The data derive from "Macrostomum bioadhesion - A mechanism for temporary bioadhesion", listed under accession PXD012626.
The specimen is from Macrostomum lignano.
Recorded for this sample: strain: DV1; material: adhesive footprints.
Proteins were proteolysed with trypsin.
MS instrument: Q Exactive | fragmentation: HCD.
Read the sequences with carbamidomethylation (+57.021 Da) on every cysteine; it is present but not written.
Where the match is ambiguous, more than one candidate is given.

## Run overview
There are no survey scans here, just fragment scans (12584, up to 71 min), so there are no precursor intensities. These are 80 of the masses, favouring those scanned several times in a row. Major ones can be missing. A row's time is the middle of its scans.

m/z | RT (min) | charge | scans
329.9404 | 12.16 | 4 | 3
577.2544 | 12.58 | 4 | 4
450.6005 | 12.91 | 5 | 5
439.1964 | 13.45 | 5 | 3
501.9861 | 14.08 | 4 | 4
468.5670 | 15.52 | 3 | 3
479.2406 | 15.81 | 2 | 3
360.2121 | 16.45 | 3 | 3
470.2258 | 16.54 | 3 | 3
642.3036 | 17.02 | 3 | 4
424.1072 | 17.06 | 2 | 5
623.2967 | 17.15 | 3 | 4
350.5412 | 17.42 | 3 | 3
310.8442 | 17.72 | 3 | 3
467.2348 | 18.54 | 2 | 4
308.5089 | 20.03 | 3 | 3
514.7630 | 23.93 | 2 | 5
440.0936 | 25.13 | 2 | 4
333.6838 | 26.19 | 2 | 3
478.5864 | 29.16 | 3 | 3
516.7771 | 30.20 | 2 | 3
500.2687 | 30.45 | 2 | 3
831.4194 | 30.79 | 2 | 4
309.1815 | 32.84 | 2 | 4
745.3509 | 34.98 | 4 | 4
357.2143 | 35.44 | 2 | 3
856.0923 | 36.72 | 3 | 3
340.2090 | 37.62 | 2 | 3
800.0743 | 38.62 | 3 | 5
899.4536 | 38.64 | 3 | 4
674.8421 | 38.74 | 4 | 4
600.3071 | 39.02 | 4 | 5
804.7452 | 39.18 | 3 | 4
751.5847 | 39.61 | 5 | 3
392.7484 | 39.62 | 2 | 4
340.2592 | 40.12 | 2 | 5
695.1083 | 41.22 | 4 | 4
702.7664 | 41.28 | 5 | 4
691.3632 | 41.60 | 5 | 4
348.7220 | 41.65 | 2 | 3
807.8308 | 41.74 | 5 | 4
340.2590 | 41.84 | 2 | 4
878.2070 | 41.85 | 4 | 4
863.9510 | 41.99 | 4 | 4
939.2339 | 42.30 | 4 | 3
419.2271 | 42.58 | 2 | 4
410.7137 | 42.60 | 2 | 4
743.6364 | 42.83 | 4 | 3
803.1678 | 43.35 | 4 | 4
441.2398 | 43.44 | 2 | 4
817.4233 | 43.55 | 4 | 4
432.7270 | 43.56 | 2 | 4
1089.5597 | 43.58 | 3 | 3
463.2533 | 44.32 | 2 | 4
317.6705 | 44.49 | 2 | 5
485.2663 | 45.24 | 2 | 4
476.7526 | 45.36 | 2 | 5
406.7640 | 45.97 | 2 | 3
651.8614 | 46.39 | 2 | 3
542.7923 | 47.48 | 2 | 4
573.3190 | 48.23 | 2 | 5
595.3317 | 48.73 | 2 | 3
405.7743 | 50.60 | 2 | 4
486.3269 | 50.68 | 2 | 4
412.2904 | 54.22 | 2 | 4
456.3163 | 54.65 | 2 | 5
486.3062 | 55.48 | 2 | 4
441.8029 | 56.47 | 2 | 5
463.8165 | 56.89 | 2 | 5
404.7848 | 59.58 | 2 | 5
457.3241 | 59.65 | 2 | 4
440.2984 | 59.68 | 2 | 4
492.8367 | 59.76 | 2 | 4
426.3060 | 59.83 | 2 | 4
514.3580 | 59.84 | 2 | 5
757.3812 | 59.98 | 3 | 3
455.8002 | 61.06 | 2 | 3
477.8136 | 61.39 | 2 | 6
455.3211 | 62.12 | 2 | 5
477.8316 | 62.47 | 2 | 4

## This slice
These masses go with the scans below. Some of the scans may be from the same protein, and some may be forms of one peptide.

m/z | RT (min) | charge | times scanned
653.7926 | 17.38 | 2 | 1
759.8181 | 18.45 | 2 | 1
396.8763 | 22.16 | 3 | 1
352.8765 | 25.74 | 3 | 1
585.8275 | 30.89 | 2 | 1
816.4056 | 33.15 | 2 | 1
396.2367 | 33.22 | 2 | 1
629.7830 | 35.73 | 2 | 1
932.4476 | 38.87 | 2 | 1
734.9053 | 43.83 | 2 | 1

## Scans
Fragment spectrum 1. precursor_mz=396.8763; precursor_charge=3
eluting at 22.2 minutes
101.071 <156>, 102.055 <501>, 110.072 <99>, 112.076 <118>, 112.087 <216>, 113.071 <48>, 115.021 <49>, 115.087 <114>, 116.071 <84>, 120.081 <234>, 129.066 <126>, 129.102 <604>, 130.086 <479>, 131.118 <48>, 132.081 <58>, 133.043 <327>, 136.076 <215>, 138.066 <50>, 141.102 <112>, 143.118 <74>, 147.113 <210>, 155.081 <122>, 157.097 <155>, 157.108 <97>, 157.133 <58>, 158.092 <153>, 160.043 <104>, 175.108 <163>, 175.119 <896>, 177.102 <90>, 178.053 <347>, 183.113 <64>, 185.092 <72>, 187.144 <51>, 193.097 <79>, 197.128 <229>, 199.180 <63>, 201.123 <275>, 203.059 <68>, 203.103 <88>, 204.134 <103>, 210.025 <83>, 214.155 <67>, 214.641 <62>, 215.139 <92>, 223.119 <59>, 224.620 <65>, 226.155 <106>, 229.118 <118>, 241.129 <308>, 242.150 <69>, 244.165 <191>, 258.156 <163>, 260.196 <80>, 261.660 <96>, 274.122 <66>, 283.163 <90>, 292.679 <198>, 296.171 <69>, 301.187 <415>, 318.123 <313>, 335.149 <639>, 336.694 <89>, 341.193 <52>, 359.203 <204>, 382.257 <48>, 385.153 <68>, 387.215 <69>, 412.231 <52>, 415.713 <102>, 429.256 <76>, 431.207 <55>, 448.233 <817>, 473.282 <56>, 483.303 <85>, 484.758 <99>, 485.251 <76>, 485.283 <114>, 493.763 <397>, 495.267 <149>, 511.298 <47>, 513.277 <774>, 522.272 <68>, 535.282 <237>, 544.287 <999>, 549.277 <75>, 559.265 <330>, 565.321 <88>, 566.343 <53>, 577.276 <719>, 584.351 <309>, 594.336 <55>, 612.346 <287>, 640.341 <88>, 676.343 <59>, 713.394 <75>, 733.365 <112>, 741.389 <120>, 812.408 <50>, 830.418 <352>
Fragment annotation: 175.119 y1 +R | 335.149 y2 +C | 448.233 y3 +L | 224.620 y3²⁺ | 577.276 y4 +E | 676.343 y5 +V | 733.365 y6 +G | 830.418 y7 +P | 415.713 y7²⁺ | 493.763 y8²⁺ +R | 544.287 y9²⁺ +T | 203.103 b2 +TT | 359.203 b3 +R | 513.277 b5 +PG | 612.346 b6 +V | 741.389 b7 +E | 157.108 y1-H2O | 158.092 y1-NH3 | 318.123 y2-NH3 | 431.207 y3-NH3 | 559.265 y4-H2O | 812.408 y7-H2O | 484.758 y8-H2O²⁺ | 485.251 y8-NH3²⁺ | 535.282 y9-H2O²⁺ | 185.092 b2-H2O | 341.193 b3-H2O | 495.267 b5-H2O | 594.336 b6-H2O | 175.108 a2 | 485.283 a5 | 584.351 a6 | 713.394 a7 | 129.102 internal-GV-CO | 155.081 internal-PG | 157.097 internal-GV | 201.123 internal-VE-CO | 229.118 internal-VE | 258.156 internal-TR | 274.122 internal-LC | 412.231 internal-TRPG | 102.055 imm E | 112.087 imm R-NH3 | 133.043 imm C(cam)
Call: TTRPGVELCR - 0.99
Source protein: Tektin (BOX15_Mlig027076g1, A0A267F8D0)

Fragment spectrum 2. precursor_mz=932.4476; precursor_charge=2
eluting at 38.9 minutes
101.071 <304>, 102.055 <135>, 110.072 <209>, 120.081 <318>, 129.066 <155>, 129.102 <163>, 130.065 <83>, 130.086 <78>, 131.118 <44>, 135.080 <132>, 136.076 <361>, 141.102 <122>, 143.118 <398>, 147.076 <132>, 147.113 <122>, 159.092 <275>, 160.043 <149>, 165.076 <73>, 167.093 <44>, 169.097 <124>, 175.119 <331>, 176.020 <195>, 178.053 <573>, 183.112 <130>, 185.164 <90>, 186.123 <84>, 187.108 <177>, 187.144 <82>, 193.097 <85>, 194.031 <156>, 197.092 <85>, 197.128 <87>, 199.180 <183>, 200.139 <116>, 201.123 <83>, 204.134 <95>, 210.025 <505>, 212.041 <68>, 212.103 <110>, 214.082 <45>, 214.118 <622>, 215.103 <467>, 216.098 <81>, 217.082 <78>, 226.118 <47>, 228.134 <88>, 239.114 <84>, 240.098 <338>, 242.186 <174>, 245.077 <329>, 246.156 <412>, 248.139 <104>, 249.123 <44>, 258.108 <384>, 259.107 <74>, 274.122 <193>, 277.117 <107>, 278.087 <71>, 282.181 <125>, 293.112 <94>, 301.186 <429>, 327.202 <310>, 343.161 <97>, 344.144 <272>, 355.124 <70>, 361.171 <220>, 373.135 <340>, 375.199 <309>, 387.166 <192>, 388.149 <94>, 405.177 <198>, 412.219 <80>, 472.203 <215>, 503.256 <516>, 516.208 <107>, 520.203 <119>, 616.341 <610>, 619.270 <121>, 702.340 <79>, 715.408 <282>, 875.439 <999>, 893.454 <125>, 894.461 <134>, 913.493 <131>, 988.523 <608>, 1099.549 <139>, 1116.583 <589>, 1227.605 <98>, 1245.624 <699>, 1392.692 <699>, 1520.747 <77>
Fragment annotation: 175.119 y1 +R | 246.156 y2 +A | 375.199 y3 +E | 503.256 y4 +Q | 616.341 y5 +L | 715.408 y6 +V | 875.439 y7 +C | 988.523 y8 +L | 1116.583 y9 +Q | 1245.624 y10 +E | 1392.692 y11 +F | 1520.747 y12 +Q | 215.103 b2 +VD | 344.144 b3 +E | 472.203 b4 +Q | 619.270 b5 +F | 1099.549 y9-NH3 | 1227.605 y10-H2O | 197.092 b2-H2O | 187.108 a2 | 217.082 internal-DE-CO | 240.098 internal-EQ-H2O | 245.077 internal-DE | 249.123 internal-FE-CO | 258.108 internal-EQ | 259.107 internal-FE-H2O | 274.122 internal-LC | 277.117 internal-FE | 355.124 internal-DEQ-H2O | 373.135 internal-DEQ | 387.166 internal-EQF-H2O | 405.177 internal-EQF | 520.203 internal-DEQF | 101.071 imm Q | 102.055 imm E | 120.081 imm F
Call: VDEQFEQLCVLQEAR - 0.99
Source protein: Tektin (BOX15_Mlig027076g1, A0A267F8D0)

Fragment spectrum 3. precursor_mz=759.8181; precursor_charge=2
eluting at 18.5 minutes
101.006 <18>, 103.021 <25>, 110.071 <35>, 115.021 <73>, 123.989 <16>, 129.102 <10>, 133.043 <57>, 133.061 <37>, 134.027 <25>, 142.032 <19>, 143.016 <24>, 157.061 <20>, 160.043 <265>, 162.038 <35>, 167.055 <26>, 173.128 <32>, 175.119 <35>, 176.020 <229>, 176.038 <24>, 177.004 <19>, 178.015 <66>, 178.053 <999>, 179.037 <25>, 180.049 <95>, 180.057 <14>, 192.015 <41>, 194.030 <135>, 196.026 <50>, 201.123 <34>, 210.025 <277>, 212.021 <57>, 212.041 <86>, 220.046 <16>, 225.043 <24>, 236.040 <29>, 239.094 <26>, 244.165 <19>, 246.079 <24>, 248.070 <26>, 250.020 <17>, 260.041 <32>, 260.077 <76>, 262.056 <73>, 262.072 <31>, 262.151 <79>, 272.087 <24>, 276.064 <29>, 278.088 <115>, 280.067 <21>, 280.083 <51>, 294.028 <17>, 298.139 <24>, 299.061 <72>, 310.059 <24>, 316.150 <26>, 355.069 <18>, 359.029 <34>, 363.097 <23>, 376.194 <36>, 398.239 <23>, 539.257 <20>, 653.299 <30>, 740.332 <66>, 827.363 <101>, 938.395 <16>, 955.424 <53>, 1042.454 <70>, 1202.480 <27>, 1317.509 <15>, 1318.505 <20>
Fragment annotation: 175.119 y1 +R | 262.151 y2 +S | 376.194 y3 +N | 539.257 y4 +Y | 653.299 y5 +N | 740.332 y6 +S | 827.363 y7 +S | 955.424 y8 +Q | 1042.454 y9 +S | 1202.480 y10 +C | 1317.509 y11 +D | 201.123 b2 +LS | 316.150 b3 +D | 938.395 y8-NH3 | 298.139 b3-H2O | 173.128 a2 | 133.043 imm C(cam) | 1318.505 y11 M+1
Call: LSDCSQSSNYNSR as its M+1 isotope - 0.99
Source protein: Kringle domain-containing protein (BOX15_Mlig034341g3, A0A267GBU5)

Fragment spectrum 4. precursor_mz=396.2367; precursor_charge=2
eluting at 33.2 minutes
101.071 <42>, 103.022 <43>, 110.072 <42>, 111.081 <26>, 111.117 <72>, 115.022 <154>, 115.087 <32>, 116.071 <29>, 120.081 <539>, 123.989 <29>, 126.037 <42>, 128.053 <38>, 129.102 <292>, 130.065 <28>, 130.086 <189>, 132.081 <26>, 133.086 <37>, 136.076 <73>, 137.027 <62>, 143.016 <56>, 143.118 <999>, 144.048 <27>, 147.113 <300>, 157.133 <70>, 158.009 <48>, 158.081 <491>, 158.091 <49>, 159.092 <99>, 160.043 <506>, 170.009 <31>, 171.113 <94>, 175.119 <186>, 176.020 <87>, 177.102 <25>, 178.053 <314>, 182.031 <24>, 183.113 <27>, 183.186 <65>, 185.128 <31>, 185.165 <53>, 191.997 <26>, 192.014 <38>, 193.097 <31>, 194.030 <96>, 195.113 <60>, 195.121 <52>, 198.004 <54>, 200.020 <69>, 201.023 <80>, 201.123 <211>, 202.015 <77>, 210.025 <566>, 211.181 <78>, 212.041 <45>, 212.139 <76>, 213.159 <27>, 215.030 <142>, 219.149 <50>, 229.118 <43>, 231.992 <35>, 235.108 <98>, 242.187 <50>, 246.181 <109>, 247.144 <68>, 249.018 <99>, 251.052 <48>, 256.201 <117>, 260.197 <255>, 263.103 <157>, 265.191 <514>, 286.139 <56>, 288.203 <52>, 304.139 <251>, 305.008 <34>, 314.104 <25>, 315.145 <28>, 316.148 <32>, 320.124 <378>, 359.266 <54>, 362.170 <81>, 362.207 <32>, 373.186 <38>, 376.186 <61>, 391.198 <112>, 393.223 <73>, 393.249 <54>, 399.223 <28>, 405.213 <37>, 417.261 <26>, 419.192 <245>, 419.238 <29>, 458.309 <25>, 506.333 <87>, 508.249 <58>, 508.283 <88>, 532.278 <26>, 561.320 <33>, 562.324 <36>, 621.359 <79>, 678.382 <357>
Fragment annotation: 147.113 y1 +K | 260.197 y2 +I | 359.266 y3 +V | 506.333 y4 +F | 621.359 y5 +D | 678.382 y6 +G | 171.113 b2 +LG | 286.139 b3 +D | 532.278 b5 +FV | 129.102 y1-H2O | 130.086 y1-NH3 | 242.187 y2-H2O | 143.118 a2 | 320.124 internal-GDF | 362.170 internal-DFV | 419.192 internal-GDFV | 120.081 imm F
Call: LGDFVIK - 0.99
Source protein: Kringle domain-containing protein (BOX15_Mlig034341g3, A0A267GBU5)

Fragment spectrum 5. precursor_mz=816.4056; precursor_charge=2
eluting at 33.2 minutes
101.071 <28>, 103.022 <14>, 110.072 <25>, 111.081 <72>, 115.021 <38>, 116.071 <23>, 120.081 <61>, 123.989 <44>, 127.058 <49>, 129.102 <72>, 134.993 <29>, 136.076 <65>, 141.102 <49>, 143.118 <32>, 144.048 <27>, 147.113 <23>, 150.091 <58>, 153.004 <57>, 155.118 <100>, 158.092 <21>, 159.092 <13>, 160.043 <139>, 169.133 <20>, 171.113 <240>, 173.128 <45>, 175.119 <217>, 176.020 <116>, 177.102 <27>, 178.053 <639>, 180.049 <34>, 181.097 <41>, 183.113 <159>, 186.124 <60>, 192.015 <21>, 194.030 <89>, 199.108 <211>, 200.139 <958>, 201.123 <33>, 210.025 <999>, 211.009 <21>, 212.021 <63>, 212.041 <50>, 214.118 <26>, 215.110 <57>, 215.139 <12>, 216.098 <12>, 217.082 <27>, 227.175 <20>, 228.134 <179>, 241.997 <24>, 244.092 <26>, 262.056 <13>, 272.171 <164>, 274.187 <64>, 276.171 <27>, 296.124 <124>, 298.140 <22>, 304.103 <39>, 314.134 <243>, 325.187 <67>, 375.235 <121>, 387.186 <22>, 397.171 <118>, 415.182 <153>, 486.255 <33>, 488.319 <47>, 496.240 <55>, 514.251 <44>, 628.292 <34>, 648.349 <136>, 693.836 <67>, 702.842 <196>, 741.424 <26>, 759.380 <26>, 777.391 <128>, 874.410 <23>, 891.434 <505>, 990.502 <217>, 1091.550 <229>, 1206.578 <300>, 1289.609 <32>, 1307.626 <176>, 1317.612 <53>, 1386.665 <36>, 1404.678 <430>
Fragment annotation: 175.119 y1 +R | 274.187 y2 +V | 375.235 y3 +T | 488.319 y4 +L | 648.349 y5 +C | 777.391 y6 +E | 891.434 y7 +N | 990.502 y8 +V | 1091.550 y9 +T | 1206.578 y10 +D | 1307.626 y11 +T | 1404.678 y12 +P | 702.842 y12²⁺ | 759.380 y13²⁺ +L | 228.134 b2 +NL | 325.187 b3 +P | 158.092 y1-NH3 | 874.410 y7-NH3 | 1289.609 y11-H2O | 1386.665 y12-H2O | 693.836 y12-H2O²⁺ | 200.139 a2 | 171.113 internal-PT-CO | 173.128 internal-TV-CO | 181.097 internal-PT-H2O | 183.113 internal-TV-H2O | 186.124 internal-VN-CO | 199.108 internal-PT | 201.123 internal-TV | 214.118 internal-VN | 215.139 internal-LT | 216.098 internal-NE-CO | 217.082 internal-TD | 244.092 internal-NE | 296.124 internal-PTD-H2O | 314.134 internal-PTD | 415.182 internal-PTDT | 514.251 internal-PTDTV | 628.292 internal-PTDTVN
Call: NLPTDTVNECLTVR - 0.99
Source protein: Tektin (BOX15_Mlig027076g1, A0A267F8D0)

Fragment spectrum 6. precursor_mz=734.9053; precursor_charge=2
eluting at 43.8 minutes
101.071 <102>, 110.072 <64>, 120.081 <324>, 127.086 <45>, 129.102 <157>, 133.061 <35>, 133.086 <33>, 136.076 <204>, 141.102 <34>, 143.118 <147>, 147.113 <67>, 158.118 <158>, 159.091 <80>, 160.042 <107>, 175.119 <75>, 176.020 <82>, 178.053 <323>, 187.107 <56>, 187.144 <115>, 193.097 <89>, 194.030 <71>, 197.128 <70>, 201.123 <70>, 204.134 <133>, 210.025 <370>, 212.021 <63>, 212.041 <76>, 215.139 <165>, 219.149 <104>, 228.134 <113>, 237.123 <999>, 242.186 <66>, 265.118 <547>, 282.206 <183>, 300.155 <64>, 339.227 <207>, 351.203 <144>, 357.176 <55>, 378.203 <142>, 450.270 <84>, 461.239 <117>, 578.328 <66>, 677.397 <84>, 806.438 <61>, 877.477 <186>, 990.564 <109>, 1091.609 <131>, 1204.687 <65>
Fragment annotation: 147.113 y1 +K | 204.134 y2 +G | 351.203 y3 +F | 450.270 y4 +V | 578.328 y5 +Q | 677.397 y6 +V | 806.438 y7 +E | 877.477 y8 +A | 990.564 y9 +L | 1091.609 y10 +T | 1204.687 y11 +L | 265.118 b2 +TY | 378.203 b3 +L | 129.102 y1-H2O | 187.107 y2-NH3 | 461.239 b4-H2O | 237.123 a2 | 187.144 internal-LT-CO | 197.128 internal-LT-H2O | 215.139 internal-LT | 228.134 internal-VQ | 300.155 internal-AEV | 357.176 internal-EVQ | 101.071 imm Q | 120.081 imm F | 136.076 imm Y
Call: TYLTLAEVQVFGK - 0.99
Source protein: Kringle domain-containing protein (BOX15_Mlig034341g3, A0A267GBU5)

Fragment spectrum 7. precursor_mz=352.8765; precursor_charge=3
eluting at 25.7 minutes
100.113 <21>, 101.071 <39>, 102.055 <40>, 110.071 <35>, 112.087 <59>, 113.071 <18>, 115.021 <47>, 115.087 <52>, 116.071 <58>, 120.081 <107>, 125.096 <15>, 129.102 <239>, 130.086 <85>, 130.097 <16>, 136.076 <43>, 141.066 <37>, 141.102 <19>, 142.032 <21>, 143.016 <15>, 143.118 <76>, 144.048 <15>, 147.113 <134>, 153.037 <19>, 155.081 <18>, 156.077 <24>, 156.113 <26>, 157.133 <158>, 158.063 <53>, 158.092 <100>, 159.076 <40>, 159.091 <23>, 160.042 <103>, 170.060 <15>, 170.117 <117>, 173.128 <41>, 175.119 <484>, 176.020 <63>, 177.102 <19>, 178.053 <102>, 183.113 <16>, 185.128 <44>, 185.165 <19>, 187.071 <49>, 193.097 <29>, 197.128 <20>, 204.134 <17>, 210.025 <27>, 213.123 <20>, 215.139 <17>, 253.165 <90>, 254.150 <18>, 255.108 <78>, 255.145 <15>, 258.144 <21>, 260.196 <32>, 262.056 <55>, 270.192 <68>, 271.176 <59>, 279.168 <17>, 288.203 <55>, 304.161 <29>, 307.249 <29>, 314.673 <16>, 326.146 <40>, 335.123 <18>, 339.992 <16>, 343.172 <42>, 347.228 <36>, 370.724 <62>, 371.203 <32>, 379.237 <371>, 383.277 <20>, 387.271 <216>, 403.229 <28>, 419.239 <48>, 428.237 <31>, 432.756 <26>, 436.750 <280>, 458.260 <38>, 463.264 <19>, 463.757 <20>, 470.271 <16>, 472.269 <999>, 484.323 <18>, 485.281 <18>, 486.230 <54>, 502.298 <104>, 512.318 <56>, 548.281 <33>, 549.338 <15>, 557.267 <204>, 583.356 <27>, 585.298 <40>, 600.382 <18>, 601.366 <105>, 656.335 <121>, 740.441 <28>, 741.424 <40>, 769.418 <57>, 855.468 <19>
Fragment annotation: 175.119 y1 +R | 288.203 y2 +I | 387.271 y3 +V | 502.298 y4 +D | 601.366 y5 +V | 379.237 y6²⁺ +R | 436.750 y7²⁺ +D | 472.269 y8²⁺ +A | 185.128 b2 +LA | 769.418 b7 | 158.092 y1-NH3 | 270.192 y2-H2O | 271.176 y2-NH3 | 583.356 y5-H2O | 740.441 y6-NH3 | 370.724 y6-NH3²⁺ | 855.468 y7-NH3 | 428.237 y7-NH3²⁺ | 463.264 y8-H2O²⁺ | 463.757 y8-NH3²⁺ | 157.133 a2 | 741.424 a7 | 159.076 internal-AD-CO | 187.071 internal-AD | 343.172 internal-ADR | 371.203 internal-DRV | 470.271 internal-RVDV | 486.230 internal-DRVD | 112.087 imm R-NH3
Call: LADRVDVIR - 0.99
Source protein: Tektin (BOX15_Mlig027076g1, A0A267F8D0)

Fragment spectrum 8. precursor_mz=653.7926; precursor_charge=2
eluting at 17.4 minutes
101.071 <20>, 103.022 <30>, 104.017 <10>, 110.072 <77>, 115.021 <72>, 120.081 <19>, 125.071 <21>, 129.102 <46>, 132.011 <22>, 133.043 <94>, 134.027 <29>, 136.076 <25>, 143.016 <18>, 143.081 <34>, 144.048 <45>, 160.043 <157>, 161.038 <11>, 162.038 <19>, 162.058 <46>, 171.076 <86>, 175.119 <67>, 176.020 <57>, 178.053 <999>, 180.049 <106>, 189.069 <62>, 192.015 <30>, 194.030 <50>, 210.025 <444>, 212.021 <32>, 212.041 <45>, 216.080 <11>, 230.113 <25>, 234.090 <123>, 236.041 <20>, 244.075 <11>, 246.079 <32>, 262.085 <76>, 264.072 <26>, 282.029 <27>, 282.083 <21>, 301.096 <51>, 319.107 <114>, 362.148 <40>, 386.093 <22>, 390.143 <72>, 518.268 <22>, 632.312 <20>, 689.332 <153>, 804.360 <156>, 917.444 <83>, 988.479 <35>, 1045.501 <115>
Fragment annotation: 175.119 y1 +R | 518.268 y4 +TNQ | 632.312 y5 +N | 689.332 y6 +G | 804.360 y7 +D | 917.444 y8 +I | 988.479 y9 +A | 1045.501 y10 +G | 262.085 b2 +CT | 319.107 b3 +G | 390.143 b4 +A | 244.075 b2-H2O | 301.096 b3-H2O | 133.043 a1 | 234.090 a2 | 362.148 a4 | 230.113 internal-TGA | 101.071 imm Q
Call: CTGAIDGNTNQR - 0.99
Source protein: Kringle domain-containing protein (BOX15_Mlig034341g3, A0A267GBU5)

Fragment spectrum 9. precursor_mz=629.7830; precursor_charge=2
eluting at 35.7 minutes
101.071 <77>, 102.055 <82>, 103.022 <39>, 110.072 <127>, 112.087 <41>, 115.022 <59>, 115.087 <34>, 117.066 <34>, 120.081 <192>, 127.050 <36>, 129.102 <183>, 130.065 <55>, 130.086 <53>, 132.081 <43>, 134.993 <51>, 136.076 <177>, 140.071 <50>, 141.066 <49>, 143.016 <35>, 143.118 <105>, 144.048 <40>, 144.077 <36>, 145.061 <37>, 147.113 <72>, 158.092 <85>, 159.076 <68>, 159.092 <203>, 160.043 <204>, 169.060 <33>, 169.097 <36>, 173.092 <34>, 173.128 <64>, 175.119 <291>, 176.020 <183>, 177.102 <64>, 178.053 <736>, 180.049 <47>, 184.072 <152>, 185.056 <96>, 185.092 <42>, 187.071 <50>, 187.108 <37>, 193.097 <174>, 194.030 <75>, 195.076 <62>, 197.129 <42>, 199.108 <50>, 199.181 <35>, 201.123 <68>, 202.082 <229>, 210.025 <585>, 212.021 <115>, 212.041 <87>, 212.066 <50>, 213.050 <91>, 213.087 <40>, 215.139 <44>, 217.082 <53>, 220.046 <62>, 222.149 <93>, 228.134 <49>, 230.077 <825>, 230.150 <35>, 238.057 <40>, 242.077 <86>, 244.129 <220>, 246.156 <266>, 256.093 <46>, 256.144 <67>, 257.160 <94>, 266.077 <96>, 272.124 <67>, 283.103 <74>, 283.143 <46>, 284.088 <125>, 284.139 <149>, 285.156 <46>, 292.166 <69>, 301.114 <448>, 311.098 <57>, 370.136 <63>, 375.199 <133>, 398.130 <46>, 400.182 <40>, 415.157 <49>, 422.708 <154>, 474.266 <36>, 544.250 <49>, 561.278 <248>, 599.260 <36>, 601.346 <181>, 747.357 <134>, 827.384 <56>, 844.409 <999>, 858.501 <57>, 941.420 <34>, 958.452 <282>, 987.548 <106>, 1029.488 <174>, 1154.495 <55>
Fragment annotation: 175.119 y1 +R | 246.156 y2 +A | 375.199 y3 +E | 561.278 y4 +W | 747.357 y5 +W | 844.409 y6 +P | 422.708 y6²⁺ | 958.452 y7 +N | 1029.488 y8 +A | 230.077 b2 +ND | 301.114 b3 +A | 415.157 b4 +N | 158.092 y1-NH3 | 544.250 y4-NH3 | 827.384 y6-NH3 | 941.420 y7-NH3 | 212.066 b2-H2O | 213.050 b2-NH3 | 283.103 b3-H2O | 284.088 b3-NH3 | 398.130 b4-NH3 | 202.082 a2 | 159.076 internal-DA-CO | 187.071 internal-DA | 256.144 internal-PW-CO | 284.139 internal-PW | 599.260 internal-PWWE | 102.055 imm E | 112.087 imm R-NH3 | 159.092 imm W
Call: NDANPWWEAR - 0.99
Source protein: Kringle domain-containing protein (BOX15_Mlig034341g3, A0A267GBU5)

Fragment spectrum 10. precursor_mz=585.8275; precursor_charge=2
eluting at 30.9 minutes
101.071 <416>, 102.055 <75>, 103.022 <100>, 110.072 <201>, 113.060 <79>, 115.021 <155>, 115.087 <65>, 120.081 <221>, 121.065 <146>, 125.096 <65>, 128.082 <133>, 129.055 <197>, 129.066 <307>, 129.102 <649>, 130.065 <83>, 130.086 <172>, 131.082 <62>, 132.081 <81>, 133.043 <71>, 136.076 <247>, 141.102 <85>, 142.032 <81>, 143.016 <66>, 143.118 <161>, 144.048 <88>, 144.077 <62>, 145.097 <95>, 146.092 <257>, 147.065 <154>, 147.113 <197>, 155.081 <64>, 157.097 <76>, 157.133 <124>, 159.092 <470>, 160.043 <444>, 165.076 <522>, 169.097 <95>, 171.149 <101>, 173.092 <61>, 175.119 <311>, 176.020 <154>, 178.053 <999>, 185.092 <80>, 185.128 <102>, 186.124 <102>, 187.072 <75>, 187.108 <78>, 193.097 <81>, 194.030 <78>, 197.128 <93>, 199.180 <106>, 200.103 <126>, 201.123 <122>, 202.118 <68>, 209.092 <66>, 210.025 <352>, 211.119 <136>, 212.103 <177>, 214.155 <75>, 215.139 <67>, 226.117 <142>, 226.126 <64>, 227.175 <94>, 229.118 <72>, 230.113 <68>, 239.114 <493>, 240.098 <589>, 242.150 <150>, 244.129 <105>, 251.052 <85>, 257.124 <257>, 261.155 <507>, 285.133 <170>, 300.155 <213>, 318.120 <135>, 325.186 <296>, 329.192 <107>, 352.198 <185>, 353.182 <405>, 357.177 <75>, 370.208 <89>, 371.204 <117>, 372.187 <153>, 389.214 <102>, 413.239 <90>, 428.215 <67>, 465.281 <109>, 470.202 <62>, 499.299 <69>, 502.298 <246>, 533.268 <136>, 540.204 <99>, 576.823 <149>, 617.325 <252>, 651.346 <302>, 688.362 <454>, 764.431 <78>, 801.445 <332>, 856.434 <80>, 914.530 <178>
Fragment annotation: 147.113 y1 +K | 261.155 y2 +N | 389.214 y3 +Q | 502.298 y4 +L | 617.325 y5 +D | 688.362 y6 +A | 801.445 y7 +L | 914.530 y8 +I | 257.124 b2 +QQ | 370.208 b3 +I | 129.102 y1-H2O | 130.086 y1-NH3 | 244.129 y2-NH3 | 371.204 y3-H2O | 372.187 y3-NH3 | 239.114 b2-H2O | 240.098 b2-NH3 | 352.198 b3-H2O | 353.182 b3-NH3 | 465.281 b4-H2O | 651.346 b6-H2O | 764.431 b7-H2O | 101.071 a1 | 576.823 p-H2O²⁺ | 300.155 internal-LAD | 357.177 internal-DLQ | 413.239 internal-ILAD | 428.215 internal-ADLQ
Call: QQILADLQNK - 0.99
Source protein: Tektin (BOX15_Mlig027076g1, A0A267F8D0)

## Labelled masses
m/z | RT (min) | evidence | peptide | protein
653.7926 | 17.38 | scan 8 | CTGAIDGNTNQR | Kringle domain-containing protein (A0A267GBU5)
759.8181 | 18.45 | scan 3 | LSDCSQSSNYNSR as its M+1 isotope | Kringle domain-containing protein (A0A267GBU5)
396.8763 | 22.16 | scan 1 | TTRPGVELCR | Tektin (A0A267F8D0)
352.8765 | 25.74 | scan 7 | LADRVDVIR | Tektin (A0A267F8D0)
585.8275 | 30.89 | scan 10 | QQILADLQNK | Tektin (A0A267F8D0)
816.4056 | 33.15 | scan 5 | NLPTDTVNECLTVR | Tektin (A0A267F8D0)
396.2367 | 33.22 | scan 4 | LGDFVIK | Kringle domain-containing protein (A0A267GBU5)
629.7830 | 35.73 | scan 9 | NDANPWWEAR | Kringle domain-containing protein (A0A267GBU5)
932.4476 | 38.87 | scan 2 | VDEQFEQLCVLQEAR | Tektin (A0A267F8D0)
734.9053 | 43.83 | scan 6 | TYLTLAEVQVFGK | Kringle domain-containing protein (A0A267GBU5)

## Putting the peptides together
- Scans 1, 2, 5, 7 and 10: 5 peptides of Tektin (BOX15_Mlig027076g1, A0A267F8D0). These scans cover residues 69-77, 112-125, 160-184 and 327-336 of its 428 residues.
- Scans 3, 4, 6, 8 and 9: 5 peptides of Kringle domain-containing protein (BOX15_Mlig034341g3, A0A267GBU5). These scans cover residues 49-60, 445-457, 483-492, 515-521 and 557-569 of its 942 residues.